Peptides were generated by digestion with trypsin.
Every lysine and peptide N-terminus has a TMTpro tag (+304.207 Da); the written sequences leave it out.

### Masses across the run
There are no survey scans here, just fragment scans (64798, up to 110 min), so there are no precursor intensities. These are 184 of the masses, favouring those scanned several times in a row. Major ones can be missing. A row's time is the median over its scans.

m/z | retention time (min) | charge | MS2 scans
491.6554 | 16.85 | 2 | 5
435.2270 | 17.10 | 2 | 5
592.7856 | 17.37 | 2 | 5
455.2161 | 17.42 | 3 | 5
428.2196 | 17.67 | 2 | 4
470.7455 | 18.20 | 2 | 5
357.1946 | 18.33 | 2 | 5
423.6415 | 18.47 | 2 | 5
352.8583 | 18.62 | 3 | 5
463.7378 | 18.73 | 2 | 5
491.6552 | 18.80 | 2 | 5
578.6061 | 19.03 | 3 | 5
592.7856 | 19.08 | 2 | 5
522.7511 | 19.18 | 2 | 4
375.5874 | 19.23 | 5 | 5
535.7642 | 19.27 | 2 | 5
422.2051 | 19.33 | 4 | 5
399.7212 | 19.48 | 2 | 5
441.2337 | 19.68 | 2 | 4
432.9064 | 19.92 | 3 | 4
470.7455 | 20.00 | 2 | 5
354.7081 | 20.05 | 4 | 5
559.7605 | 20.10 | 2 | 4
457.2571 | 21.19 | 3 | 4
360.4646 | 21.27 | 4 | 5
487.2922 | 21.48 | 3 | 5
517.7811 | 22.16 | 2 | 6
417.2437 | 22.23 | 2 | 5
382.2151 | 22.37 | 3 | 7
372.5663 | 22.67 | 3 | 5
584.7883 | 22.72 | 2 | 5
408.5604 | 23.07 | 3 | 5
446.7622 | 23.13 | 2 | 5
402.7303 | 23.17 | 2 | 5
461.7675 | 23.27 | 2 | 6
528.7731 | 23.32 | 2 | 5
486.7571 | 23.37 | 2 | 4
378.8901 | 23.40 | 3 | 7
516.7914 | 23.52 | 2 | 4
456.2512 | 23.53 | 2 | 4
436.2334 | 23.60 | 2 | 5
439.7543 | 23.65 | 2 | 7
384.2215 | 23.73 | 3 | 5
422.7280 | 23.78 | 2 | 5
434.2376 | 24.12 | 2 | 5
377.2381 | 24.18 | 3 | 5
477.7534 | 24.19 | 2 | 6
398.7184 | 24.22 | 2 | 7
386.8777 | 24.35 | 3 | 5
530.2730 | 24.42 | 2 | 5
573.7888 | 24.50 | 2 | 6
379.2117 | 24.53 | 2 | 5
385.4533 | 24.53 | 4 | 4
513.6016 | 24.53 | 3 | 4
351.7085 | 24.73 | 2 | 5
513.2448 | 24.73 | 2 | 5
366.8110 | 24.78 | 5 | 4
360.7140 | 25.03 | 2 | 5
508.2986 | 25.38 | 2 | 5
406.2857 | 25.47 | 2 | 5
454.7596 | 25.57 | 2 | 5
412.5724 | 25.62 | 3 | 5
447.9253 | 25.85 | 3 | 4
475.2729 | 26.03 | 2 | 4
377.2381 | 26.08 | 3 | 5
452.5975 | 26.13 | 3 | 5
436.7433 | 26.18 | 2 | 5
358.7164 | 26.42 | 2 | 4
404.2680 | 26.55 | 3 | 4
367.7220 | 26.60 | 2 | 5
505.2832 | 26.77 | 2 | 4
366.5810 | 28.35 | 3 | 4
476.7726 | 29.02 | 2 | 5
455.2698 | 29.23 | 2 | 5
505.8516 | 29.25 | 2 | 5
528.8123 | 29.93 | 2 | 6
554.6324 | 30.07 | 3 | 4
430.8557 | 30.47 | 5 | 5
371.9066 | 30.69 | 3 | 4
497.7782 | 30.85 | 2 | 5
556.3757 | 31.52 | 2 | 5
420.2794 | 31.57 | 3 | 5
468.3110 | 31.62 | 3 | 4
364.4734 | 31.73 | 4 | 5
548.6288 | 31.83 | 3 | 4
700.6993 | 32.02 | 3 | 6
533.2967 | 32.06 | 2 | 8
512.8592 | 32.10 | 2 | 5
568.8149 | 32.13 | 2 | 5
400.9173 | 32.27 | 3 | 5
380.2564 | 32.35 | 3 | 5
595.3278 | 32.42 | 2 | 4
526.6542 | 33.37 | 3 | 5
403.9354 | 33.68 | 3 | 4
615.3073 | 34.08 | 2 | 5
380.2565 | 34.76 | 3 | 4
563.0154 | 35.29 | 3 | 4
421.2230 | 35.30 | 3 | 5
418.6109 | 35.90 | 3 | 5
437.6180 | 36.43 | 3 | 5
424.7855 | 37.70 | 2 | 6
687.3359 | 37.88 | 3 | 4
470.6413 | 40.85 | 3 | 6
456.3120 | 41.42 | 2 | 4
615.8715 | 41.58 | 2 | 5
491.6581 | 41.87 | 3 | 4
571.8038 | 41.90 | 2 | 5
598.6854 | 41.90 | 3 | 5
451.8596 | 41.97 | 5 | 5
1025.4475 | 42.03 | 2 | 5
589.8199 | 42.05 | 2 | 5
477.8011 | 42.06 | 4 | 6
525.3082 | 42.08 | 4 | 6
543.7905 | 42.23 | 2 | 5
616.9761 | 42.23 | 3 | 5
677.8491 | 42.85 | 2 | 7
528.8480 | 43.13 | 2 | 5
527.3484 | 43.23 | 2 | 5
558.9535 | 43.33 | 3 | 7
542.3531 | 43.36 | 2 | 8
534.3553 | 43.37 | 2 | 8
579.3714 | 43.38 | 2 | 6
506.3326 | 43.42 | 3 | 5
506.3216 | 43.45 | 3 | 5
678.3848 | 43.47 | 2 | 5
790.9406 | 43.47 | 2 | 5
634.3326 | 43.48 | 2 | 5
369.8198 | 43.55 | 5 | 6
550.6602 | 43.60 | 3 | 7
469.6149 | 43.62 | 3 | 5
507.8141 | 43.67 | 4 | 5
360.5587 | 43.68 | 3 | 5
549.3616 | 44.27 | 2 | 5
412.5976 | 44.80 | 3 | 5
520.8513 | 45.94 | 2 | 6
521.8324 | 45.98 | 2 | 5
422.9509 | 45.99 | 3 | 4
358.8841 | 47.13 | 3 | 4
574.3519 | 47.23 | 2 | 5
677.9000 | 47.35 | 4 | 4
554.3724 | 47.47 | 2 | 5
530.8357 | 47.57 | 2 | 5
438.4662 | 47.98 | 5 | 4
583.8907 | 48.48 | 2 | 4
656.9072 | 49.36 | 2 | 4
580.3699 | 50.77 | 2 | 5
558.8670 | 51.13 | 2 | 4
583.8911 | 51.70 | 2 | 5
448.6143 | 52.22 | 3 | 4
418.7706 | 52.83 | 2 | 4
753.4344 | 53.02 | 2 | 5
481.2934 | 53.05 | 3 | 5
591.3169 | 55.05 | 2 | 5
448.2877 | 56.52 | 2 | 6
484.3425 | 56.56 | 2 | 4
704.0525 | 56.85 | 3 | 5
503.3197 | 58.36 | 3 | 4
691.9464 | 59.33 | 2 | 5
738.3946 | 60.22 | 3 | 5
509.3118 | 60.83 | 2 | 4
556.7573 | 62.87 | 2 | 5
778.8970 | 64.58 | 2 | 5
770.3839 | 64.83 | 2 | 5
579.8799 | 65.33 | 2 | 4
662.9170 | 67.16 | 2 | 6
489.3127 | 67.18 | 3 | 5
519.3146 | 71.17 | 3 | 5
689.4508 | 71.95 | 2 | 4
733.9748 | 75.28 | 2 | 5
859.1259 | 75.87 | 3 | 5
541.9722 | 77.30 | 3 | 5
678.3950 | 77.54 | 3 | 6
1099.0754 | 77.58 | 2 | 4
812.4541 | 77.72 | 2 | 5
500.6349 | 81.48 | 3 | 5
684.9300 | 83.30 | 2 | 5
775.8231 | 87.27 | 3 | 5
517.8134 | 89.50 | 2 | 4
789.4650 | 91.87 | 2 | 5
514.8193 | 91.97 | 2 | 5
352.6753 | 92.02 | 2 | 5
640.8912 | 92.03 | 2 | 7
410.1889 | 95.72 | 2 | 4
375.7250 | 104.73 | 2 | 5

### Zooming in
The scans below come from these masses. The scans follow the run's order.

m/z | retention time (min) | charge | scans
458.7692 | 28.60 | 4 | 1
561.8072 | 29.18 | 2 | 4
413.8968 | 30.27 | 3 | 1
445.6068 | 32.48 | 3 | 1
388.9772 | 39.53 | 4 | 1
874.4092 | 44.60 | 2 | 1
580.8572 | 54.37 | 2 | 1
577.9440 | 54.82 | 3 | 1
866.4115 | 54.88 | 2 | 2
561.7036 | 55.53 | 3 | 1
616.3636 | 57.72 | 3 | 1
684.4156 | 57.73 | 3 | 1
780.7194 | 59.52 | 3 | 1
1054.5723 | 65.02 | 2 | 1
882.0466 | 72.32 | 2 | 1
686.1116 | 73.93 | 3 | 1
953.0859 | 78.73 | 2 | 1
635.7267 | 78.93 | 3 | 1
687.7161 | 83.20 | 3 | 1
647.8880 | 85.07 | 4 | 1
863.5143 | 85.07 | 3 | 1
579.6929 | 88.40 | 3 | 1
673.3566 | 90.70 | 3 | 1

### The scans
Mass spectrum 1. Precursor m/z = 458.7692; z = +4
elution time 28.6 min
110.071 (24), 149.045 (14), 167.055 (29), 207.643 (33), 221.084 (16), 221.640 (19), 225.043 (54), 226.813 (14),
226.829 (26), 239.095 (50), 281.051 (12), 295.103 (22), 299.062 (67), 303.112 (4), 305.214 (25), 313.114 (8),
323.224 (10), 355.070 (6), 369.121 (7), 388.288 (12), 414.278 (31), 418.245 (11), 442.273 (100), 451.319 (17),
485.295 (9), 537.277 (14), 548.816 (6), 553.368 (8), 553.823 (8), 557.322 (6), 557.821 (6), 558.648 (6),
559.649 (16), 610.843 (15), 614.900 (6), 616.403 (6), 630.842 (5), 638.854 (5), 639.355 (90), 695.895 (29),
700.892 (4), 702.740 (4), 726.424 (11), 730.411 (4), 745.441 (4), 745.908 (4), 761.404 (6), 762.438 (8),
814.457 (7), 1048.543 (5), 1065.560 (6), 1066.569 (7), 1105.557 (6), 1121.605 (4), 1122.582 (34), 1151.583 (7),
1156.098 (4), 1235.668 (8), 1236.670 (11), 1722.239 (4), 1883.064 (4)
Proposed sequence: HIGGGHKQAYR (prob. 99%)
Ion assignments: imm. H 110.071; b1^2 221.640; whole tag 305.214; a1 414.278; b1 442.273; y5^2 485.295; y4 537.277; y6^2 553.823; y8^2 610.843; y9-NH3^2 630.842; y9^2 639.355; y10^2 695.895; b5 726.424

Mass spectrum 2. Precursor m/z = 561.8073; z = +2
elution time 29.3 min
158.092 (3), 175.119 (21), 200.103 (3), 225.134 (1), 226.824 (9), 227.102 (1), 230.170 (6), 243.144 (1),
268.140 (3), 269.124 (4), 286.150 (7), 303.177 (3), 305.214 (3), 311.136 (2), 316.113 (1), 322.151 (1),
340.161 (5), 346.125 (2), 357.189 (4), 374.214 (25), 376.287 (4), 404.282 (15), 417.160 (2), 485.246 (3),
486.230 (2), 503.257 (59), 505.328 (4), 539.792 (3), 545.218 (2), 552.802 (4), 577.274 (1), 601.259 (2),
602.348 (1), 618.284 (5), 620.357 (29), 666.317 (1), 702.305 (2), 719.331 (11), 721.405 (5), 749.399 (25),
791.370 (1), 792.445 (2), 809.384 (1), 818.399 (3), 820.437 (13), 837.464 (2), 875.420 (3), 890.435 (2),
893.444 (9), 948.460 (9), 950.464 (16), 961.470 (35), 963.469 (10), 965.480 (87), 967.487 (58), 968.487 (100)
Proposed sequence: VTDEAQR (prob. 99%)
Ion assignments: y1-NH3 158.092; y1 175.119; y2-NH3 286.150; y2 303.177; whole tag 305.214; int(DEA) 316.113; int(TDE) 346.125; y3-NH3 357.189; y3 374.214; a1 376.287; b1 404.282; int(TDEA) 417.160; y4-H2O 485.246; y4-NH3 486.230; y4 503.257; b2 505.328; parent-H2O^2 552.802; y5-NH3 601.259; b3-H2O 602.348; y5 618.284; b3 620.357; y6-NH3 702.305; y6 719.331; a4 721.405; b4 749.399; a5 792.445; b5 820.437

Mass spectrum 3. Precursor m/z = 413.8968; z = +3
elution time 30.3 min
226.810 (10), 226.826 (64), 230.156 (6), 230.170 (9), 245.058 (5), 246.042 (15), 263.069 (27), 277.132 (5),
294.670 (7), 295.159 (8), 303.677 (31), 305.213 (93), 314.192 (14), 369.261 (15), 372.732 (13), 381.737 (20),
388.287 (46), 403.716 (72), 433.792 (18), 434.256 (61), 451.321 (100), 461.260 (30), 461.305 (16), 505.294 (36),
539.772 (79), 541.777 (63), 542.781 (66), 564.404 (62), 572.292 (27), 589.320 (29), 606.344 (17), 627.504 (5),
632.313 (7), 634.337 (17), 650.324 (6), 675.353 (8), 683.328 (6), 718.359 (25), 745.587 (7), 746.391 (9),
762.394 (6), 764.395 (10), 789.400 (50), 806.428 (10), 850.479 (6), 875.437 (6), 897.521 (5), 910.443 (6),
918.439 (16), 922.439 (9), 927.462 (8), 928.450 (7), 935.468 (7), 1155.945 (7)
Proposed sequence: EAEQFRR (prob. 90%)
Ion assignments: y4^2 303.677; whole tag 305.213; y2-NH3 314.192; y6^2 403.716; b1 434.256; y3-NH3 461.260; b2 505.294; y4-NH3 589.320; y4 606.344; b3 634.337; y5-NH3 718.359; b4 762.394; y6-NH3 789.400; y6 806.428

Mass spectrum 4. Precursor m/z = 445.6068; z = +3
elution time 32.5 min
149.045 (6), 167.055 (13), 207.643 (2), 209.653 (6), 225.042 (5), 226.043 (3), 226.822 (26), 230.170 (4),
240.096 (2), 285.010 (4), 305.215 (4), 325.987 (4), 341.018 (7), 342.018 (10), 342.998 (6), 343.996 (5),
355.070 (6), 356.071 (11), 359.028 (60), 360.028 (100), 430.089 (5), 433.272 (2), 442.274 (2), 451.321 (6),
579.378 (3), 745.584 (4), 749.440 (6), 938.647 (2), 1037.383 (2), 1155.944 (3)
Proposed sequence: no reliable match

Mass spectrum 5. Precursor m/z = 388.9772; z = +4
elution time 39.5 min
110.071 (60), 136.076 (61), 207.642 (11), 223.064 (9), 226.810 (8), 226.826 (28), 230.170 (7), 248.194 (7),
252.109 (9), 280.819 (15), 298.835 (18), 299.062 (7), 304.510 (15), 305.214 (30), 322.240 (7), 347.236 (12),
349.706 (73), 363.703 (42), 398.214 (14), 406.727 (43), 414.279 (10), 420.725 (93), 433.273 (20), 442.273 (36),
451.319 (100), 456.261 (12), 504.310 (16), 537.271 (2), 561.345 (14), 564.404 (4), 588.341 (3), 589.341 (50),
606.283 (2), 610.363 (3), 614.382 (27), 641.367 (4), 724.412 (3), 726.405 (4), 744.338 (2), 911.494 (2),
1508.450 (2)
Proposed sequence: HFHNVYK (prob. 99%)
Ion assignments: imm. H 110.071; imm. Y 136.076; int(HN) 252.109; b4^3 280.819; whole tag 305.214; b3^2 363.703; a1 414.279; b4^2 420.725; b1 442.273; y1 451.319; a2 561.345; b2 589.341; y2 614.382; b3 726.405

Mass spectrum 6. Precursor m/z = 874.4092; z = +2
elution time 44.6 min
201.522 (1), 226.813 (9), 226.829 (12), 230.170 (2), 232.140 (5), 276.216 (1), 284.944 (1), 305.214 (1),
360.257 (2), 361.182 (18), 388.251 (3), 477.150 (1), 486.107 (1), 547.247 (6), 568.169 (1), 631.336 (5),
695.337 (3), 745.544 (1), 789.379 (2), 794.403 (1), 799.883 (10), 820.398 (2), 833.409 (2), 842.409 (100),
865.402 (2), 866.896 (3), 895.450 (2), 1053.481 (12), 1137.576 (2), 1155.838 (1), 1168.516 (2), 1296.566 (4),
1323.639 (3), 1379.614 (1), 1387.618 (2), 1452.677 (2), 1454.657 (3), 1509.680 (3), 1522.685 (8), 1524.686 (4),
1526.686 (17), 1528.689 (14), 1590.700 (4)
Proposed sequence: M[Oxidation]QDYTLEGEEGR (prob. 75%); alternatively M[Oxidation]QDYTLEADEGR (prob. 15%)
More than one sequence is compatible with the scan.
Ion assignments (top candidate): y2 232.140; whole tag 305.214; y3 361.182; y5 547.247; b3-CH4SO 631.336; b3 695.337; y7 789.379; b4-CH4SO 794.403; parent-CH4SO^2 842.409; parent-H2O^2 865.402; b5-CH4SO 895.450; y9 1053.481; b7-CH4SO 1137.576; y10 1168.516; y11 1296.566; b9-CH4SO 1323.639; b9 1387.618; b10-CH4SO 1452.677

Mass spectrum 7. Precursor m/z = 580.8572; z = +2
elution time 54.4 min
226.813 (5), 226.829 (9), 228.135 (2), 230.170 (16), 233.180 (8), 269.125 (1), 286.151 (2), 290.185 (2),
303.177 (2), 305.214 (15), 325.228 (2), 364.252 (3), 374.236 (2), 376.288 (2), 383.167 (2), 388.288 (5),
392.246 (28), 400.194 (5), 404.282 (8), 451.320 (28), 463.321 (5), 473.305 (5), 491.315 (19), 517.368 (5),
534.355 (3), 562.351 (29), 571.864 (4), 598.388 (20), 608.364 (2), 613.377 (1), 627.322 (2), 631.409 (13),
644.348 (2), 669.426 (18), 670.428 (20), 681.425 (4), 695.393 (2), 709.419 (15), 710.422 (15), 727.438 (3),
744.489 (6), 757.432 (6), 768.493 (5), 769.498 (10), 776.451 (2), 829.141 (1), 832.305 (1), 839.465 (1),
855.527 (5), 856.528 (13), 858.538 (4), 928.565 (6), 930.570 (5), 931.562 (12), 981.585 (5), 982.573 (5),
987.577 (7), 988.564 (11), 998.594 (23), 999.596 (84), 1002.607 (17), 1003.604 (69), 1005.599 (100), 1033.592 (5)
Proposed sequence: VLNLNQR (prob. 90%)
Ion assignments: y2-NH3 286.151; y2 303.177; whole tag 305.214; a1 376.288; y3-NH3 400.194; b1 404.282; b2 517.368; y5-NH3 627.322; b3 631.409; y5 644.348; b4 744.489; y6 757.432; b5 858.538

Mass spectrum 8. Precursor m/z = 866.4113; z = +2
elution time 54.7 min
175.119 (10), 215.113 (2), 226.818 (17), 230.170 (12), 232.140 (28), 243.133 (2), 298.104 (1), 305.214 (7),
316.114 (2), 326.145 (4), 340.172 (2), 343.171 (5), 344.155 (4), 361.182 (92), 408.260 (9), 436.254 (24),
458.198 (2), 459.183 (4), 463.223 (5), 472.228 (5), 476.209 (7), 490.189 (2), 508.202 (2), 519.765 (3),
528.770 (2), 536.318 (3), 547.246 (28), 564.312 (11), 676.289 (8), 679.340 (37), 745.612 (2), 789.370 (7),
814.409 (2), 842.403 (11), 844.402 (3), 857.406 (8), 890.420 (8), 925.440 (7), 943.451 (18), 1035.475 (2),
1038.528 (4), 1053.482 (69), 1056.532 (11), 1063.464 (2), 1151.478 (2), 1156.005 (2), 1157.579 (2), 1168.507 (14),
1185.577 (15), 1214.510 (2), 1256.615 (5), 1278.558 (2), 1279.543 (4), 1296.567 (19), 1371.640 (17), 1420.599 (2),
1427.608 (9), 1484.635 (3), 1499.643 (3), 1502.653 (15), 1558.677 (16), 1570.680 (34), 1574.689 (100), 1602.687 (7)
Proposed sequence: MQDYTLEADEGR (prob. 99%)
Ion assignments: y1 175.119; y2-NH3 215.113; y2 232.140; int(LE) 243.133; int(EAD-H2O) 298.104; whole tag 305.214; int(EAD) 316.114; y3-H2O 343.171; y3-NH3 344.155; y3 361.182; a1 408.260; b1 436.254; y4-H2O 458.198; y4-NH3 459.183; y4 476.209; int(QDYT) 508.202; a2 536.318; y5 547.246; b2 564.312; y6 676.289; b3 679.340; y7 789.370; a4 814.409; b4 842.403; parent-H2O^2 857.406; y8 890.420; b5-H2O 925.440; b5 943.451; y9-H2O 1035.475; b6-H2O 1038.528; y9 1053.482; b6 1056.532; y10-NH3 1151.478; a7 1157.579; y10 1168.507; b7 1185.577; b8 1256.615; y11-H2O 1278.558; y11-NH3 1279.543; y11 1296.567; b9 1371.640

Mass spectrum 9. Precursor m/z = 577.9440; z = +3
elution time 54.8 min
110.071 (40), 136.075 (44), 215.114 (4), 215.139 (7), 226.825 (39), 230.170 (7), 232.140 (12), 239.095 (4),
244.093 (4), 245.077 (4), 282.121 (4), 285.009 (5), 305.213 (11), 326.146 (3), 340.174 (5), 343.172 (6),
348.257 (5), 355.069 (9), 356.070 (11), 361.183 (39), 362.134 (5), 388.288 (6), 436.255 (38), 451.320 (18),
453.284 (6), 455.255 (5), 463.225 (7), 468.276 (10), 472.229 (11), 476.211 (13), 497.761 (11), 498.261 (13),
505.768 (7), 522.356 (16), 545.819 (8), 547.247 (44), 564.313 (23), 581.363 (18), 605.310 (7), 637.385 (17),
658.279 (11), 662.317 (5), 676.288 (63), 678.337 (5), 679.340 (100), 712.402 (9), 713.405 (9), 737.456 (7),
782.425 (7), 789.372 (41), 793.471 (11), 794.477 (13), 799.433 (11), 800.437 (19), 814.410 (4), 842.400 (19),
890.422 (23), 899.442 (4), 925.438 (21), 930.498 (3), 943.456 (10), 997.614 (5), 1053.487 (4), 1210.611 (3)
The same neutral mass as scan 8, in a different charge state and at about the same time. Recurring here: that scan's y2, y3, y4, y5, y6, y7, y8 and y9.
Proposed sequence: MQDYTLEADEGR (prob. 98%)
Ion assignments: imm. Y 136.075; y2-NH3 215.114; int(TL) 215.139; y2 232.140; int(QD) 244.093; int(DE) 245.077; whole tag 305.213; y3-H2O 343.172; y3 361.183; b1 436.255; y4 476.211; y5 547.247; b2 564.313; y6-H2O 658.279; b3-NH3 662.317; y6 676.288; b3 679.340; y7 789.372; a4 814.410; b4 842.400; y8 890.422; b5-H2O 925.438; b5 943.456; y9 1053.487
Probably mixed in: YLMSHGVDAK (3+), giving y1 451.320; y2 522.356; b2 581.363; y3 637.385; b3 712.402; y5 793.471; b4 799.433

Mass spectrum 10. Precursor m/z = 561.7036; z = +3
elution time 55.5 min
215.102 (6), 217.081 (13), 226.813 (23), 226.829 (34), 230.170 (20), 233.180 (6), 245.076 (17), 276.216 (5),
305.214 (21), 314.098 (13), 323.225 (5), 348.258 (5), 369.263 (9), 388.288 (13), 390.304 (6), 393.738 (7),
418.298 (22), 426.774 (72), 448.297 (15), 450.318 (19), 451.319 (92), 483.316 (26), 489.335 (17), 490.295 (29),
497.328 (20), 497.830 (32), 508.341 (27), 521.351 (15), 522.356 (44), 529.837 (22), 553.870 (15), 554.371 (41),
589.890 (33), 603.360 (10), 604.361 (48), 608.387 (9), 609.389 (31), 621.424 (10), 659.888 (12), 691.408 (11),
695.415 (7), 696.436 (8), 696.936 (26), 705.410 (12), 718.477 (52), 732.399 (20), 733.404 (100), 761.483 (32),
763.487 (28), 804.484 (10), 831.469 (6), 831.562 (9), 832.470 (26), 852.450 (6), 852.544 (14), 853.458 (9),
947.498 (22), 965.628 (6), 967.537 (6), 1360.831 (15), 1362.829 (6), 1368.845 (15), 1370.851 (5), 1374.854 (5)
Proposed sequence: KDIPIGK (prob. 95%)
Ion assignments: whole tag 305.214; b1^2 369.263; b2^2 426.774; y1 451.319; b3^2 483.316; y2 508.341; b6-NH3^2 608.387; y3 621.424; y4 718.477; y5 831.562; b2 852.544; b3 965.628
Probably mixed in: LADEVDESAK (3+), giving b2 489.335; y2 522.356; b3 604.361; y3 609.389; b4 733.404; b5 832.470; y5 853.458; b6 947.498

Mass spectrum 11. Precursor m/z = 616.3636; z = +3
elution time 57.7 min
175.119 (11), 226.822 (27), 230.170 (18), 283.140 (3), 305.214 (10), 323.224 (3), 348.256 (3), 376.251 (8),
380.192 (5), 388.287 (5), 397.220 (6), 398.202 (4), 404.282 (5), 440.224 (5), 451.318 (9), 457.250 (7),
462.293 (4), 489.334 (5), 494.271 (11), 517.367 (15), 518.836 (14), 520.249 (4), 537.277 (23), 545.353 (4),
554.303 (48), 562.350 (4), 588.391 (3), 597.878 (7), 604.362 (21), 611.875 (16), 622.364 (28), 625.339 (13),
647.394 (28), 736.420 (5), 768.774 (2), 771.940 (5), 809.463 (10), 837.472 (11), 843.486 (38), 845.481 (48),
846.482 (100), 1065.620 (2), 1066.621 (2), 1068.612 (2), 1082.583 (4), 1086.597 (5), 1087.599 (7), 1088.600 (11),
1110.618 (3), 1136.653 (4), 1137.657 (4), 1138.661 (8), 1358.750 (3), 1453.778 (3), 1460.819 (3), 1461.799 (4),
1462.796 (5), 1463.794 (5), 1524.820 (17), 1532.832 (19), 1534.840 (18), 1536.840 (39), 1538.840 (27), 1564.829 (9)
Proposed sequence: AIDKWAPPGQR (prob. 99%)
Ion assignments: y1 175.119; int(PGQ) 283.140; whole tag 305.214; a1 348.256; b1 376.251; int(PPGQ) 380.192; y4-NH3 440.224; y4 457.250; b2 489.334; b4^2 518.836; y5-NH3 537.277; y5 554.303; b3 604.362; b5^2 611.875; y8^2 622.364; y6 625.339; b6^2 647.394; y10^2 736.420; y9 1358.750

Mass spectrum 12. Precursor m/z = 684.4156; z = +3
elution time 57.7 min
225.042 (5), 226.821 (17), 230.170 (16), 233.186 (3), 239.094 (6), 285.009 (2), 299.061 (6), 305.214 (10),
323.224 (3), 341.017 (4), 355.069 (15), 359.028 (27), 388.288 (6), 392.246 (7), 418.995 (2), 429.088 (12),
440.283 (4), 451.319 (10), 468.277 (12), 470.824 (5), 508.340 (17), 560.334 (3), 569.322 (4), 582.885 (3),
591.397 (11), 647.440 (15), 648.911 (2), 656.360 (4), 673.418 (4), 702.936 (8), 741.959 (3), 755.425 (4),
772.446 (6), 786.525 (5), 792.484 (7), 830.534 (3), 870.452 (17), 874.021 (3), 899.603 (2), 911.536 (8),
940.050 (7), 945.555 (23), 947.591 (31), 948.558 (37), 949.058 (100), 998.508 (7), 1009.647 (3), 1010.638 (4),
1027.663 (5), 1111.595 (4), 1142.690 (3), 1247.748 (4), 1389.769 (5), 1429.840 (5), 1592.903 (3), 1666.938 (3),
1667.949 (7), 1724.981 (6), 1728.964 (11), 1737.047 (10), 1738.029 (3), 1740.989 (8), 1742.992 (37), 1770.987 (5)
Proposed sequence: YTSVDQLKGK (prob. 99%)
Ion assignments: whole tag 305.214; a1 440.283; y1 451.319; b1 468.277; y3^2 470.824; y2 508.340; b2 569.322; y5-NH3^2 582.885; y5^2 591.397; y6^2 648.911; b3 656.360; y8^2 741.959; b4 755.425; b8^2 772.446; y9^2 792.484; b5 870.452; b6 998.508; b7 1111.595

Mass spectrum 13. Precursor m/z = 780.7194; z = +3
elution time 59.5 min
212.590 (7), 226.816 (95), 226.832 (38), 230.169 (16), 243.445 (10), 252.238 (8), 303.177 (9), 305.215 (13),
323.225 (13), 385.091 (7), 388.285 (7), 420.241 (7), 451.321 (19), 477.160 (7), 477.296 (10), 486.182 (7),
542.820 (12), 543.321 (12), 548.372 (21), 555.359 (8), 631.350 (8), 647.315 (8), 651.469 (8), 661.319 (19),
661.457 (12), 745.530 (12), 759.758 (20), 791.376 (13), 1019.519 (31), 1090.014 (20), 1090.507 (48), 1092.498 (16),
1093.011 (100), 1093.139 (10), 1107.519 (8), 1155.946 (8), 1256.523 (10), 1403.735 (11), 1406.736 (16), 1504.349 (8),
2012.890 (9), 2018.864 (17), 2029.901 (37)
Proposed sequence: none found

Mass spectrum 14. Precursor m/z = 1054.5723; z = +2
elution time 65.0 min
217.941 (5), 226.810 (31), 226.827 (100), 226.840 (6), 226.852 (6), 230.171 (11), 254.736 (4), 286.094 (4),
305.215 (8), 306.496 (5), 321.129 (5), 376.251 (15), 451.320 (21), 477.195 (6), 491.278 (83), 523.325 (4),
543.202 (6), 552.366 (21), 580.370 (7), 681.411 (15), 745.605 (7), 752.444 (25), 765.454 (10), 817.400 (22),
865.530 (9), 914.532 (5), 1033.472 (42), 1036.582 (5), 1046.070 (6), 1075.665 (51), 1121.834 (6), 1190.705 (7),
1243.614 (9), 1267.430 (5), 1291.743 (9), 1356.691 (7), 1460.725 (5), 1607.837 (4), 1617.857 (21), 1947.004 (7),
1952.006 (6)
Proposed sequence: ADPNDTDPLLAETK (prob. 99%)
Ion assignments: whole tag 305.215; b1 376.251; y1 451.320; b2 491.278; int(PNDTD) 543.202; y2 552.366; y3 681.411; y4 752.444; b5 817.400; y5 865.530; b7 1033.472; parent-NH3^2 1046.070; y7 1075.665; y8 1190.705; b9 1243.614; y9 1291.743; b10 1356.691; y12 1617.857

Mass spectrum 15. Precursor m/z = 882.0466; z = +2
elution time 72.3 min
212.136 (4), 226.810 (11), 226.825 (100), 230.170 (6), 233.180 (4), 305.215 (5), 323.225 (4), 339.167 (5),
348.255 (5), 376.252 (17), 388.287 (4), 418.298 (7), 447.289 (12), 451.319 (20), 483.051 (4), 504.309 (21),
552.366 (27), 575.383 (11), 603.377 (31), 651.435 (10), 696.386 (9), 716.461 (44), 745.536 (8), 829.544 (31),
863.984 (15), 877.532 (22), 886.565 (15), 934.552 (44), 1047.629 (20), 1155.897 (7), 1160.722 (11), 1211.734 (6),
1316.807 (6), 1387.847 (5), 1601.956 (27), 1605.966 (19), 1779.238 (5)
Proposed sequence: AAGVLLGPEVTK (prob. 99%)
Ion assignments: whole tag 305.215; a1 348.255; b1 376.252; b2 447.289; y1 451.319; b3 504.309; y2 552.366; a4 575.383; b4 603.377; y3 651.435; b5 716.461; b6 829.544; y5 877.532; b7 886.565; y6 934.552; y7 1047.629; y8 1160.722; b10 1211.734; y10 1316.807; y11 1387.847

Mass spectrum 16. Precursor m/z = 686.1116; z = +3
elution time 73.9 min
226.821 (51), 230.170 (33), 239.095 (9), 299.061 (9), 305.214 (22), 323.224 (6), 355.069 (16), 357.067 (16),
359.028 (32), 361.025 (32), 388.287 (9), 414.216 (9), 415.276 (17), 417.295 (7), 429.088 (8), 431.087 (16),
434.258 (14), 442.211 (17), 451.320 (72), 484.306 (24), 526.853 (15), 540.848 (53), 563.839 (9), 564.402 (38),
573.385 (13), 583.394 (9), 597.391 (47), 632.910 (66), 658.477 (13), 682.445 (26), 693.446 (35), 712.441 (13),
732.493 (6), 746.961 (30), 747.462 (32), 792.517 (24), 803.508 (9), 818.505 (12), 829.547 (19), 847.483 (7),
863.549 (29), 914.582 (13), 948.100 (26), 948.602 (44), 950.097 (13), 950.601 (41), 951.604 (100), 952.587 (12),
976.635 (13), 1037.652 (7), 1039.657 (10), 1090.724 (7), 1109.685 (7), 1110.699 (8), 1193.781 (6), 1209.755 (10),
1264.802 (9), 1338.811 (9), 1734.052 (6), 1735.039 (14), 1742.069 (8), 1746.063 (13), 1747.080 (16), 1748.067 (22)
Proposed sequence: EKTLLAVEIK (prob. 99%)
Ion assignments: whole tag 305.214; b1 434.258; y1 451.320; b3^2 484.306; b4^2 540.848; y2 564.402; b5^2 597.391; b6^2 632.910; b7^2 682.445; y3 693.446; b8^2 746.961; b8^2+i 747.462; y4 792.517; b9^2 803.508; y5 863.549; y6 976.635; b5 1193.781; b6 1264.802

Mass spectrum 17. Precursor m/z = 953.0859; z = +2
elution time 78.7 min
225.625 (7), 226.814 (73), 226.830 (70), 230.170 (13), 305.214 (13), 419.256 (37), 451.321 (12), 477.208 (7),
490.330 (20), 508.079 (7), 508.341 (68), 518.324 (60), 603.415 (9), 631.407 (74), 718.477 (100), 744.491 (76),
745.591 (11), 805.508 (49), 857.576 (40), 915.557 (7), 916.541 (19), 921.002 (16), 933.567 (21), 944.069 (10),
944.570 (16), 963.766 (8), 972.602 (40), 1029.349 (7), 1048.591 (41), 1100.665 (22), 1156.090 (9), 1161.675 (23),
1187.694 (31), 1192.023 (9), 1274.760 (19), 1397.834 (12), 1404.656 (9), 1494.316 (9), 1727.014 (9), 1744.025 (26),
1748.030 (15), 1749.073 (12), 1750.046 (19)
Proposed sequence: NVLLIDQSPIGK (prob. 99%)
Ion assignments: whole tag 305.214; b1 419.256; y1 451.321; a2 490.330; y2 508.341; b2 518.324; a3 603.415; b3 631.407; y4 718.477; b4 744.491; y5 805.508; b5 857.576; y6-H2O 915.557; y6-NH3 916.541; y6 933.567; parent-NH3^2 944.570; b6 972.602; y7 1048.591; b7 1100.665; y8 1161.675; b8 1187.694; y9 1274.760; b10 1397.834

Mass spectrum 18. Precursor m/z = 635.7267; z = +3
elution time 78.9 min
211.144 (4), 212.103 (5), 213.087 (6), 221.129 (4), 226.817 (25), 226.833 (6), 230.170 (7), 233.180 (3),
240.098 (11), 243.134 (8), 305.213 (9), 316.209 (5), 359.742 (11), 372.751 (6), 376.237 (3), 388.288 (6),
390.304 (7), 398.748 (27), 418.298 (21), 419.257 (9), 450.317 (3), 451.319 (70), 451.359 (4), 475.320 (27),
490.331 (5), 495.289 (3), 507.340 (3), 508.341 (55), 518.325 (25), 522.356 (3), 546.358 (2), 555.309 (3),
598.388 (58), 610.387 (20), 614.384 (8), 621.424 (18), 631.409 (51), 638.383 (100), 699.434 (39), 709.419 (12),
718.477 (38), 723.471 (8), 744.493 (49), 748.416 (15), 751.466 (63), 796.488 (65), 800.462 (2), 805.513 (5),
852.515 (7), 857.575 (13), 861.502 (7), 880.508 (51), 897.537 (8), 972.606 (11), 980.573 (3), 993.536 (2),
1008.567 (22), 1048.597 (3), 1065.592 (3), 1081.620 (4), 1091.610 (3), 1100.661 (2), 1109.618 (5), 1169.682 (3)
Same neutral mass as scan 17, at another charge and at about the same time. The peaks in common include scan 17's b5, b6, b7, y1, y2, y4, y5 and y7.
Proposed sequence: NVLLIDQSPIGK (prob. 99%)
Ion assignments: whole tag 305.213; y4^2 359.742; b1 419.257; y1 451.319; a2 490.331; y2 508.341; b2 518.325; b3-NH3 614.384; y3 621.424; b3 631.409; y4 718.477; b4 744.493; y5 805.513; b5 857.575; b6 972.606; y7 1048.597; b7 1100.661; b8-H2O 1169.682
Probably mixed in: LGYLEQTPTFK (3+), giving b2 475.320; y2 598.388; b3 638.383; y3 699.434; b4 751.466; y4 796.488; b5 880.508; y5 897.537; b6 1008.567; b7 1109.618

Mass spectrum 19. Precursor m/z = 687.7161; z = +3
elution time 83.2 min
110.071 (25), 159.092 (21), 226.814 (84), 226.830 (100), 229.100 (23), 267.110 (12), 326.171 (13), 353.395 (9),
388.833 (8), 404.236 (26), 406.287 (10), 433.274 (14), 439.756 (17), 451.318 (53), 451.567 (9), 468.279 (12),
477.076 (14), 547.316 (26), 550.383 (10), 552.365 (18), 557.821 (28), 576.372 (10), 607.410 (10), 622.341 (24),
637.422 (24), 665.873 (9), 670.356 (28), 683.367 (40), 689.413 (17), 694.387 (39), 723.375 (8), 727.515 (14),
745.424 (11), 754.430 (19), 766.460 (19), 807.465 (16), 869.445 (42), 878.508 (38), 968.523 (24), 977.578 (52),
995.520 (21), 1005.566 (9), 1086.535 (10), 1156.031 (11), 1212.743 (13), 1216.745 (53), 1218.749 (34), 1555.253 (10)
Proposed sequence: YSQWVPMVESVK (prob. 99%)
Ion assignments: imm. W 159.092; y5^2 433.274; y1 451.318; b1 468.279; y7^2 547.316; y2 550.383; y3 637.422; b3 683.367; y4 766.460; b4 869.445; b5 968.523

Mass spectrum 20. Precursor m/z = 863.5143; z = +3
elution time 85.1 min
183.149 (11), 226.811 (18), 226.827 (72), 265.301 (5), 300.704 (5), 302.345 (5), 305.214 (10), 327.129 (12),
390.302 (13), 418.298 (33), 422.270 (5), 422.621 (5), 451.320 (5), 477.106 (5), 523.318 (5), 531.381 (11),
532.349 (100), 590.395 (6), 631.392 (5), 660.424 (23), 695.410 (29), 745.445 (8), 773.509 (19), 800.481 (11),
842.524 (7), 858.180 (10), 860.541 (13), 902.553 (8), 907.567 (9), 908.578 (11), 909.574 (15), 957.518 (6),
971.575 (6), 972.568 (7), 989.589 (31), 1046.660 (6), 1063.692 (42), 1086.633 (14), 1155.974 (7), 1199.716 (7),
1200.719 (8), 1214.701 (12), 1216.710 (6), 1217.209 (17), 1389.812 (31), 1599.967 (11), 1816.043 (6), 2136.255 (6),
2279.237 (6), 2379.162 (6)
Proposed sequence: IIELSEPIPNDPIVFRK (prob. 99%)
Ion assignments: whole tag 305.214; int(PND) 327.129; a1 390.302; b1 418.298; y1 451.320; b2 531.381; y6^2 532.349; y2-NH3 590.395; b3 660.424; y9^2 695.410; b4 773.509; y11^2 800.481; b5-H2O 842.524; b5 860.541; b6-H2O 971.575; b6 989.589; y6-NH3 1046.660; y6 1063.692; b7 1086.633; b8 1199.716; b8+i 1200.719; y9 1389.812; y11 1599.967; y13 1816.043

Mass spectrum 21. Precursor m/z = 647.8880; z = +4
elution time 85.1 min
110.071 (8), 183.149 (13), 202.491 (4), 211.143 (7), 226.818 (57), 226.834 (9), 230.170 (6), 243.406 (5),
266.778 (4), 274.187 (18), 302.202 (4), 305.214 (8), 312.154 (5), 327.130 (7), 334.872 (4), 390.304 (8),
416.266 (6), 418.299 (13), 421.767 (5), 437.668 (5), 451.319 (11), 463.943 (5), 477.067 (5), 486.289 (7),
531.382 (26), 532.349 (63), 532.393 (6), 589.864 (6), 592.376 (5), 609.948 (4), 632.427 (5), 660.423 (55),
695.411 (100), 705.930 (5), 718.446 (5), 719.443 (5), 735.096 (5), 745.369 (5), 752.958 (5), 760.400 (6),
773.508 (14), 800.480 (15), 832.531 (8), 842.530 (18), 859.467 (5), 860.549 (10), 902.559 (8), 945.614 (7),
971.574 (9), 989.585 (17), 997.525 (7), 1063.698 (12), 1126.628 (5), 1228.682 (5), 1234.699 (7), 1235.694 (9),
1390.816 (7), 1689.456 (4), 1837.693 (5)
The same neutral mass as scan 20, in a different charge state and at about the same time. The peaks in common include scan 20's b4, b5, b6, y1, y6, y6^2, y9^2 and y11^2.
Proposed sequence: IIELSEPIPNDPIVFRK (prob. 99%)
Ion assignments: int(PI-CO) 183.149; int(PI) 211.143; whole tag 305.214; int(PND) 327.130; a1 390.304; b1 418.299; y1 451.319; y9^3 463.943; b2 531.382; y6^2 532.349; y7^2 589.864; a3 632.427; b3 660.423; y9^2 695.411; b4 773.508; y11^2 800.480; b5-H2O 842.530; b5 860.549; b6-H2O 971.574; b6 989.585; y6 1063.698

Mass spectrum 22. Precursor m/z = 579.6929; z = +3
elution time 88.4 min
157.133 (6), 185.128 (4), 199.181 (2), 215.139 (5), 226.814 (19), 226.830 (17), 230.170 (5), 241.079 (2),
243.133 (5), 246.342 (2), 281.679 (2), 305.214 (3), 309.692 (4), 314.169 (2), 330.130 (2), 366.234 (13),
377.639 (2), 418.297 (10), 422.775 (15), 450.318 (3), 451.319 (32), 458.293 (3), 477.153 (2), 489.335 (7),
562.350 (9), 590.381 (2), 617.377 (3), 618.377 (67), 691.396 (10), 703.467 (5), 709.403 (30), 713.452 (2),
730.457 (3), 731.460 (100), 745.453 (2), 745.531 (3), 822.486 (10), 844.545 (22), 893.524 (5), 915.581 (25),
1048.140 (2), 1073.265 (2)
Proposed sequence: LAELLALEEK (prob. 99%)
Ion assignments: int(LA-CO) 157.133; int(LA) 185.128; int(EL-CO) 215.139; int(EL) 243.133; y2-H2O^2 281.679; whole tag 305.214; int(AEL) 314.169; b1 418.297; y1 451.319; b2 489.335; y2-H2O 562.350; a3 590.381; b3 618.377; y3-H2O 691.396; a4 703.467; y3 709.403; b4-H2O 713.452; b4 731.460; y4 822.486; b5 844.545; y5 893.524; b6 915.581

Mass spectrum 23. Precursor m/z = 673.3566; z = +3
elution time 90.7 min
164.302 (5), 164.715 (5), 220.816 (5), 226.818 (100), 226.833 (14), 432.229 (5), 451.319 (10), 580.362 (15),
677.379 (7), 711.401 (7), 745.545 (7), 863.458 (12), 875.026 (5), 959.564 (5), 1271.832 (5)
Proposed sequence: DVTGWMAELMEK (prob. 90%)
Ion assignments: y1 451.319; y2 580.362; b4 677.379; y3 711.401; b5 863.458

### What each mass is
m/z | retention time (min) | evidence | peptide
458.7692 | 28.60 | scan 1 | HIGGGHKQAYR
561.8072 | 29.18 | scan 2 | VTDEAQR
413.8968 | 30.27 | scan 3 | EAEQFRR
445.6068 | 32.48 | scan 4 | unknown
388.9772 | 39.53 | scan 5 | HFHNVYK
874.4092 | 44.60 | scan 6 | M[Oxidation]QDYTLEGEEGR (uncertain)
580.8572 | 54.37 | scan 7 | VLNLNQR
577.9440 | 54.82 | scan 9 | MQDYTLEADEGR
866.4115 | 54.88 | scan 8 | MQDYTLEADEGR
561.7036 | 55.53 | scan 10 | KDIPIGK
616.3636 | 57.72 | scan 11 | AIDKWAPPGQR
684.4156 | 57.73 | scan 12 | YTSVDQLKGK
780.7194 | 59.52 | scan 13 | unknown
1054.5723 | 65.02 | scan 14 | ADPNDTDPLLAETK
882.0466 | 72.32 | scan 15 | AAGVLLGPEVTK
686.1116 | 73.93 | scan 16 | EKTLLAVEIK
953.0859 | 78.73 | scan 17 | NVLLIDQSPIGK
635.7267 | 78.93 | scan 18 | NVLLIDQSPIGK
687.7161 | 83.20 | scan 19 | YSQWVPMVESVK
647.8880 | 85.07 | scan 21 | IIELSEPIPNDPIVFRK
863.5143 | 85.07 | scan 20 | IIELSEPIPNDPIVFRK
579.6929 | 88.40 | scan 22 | LAELLALEEK
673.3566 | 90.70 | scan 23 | DVTGWMAELMEK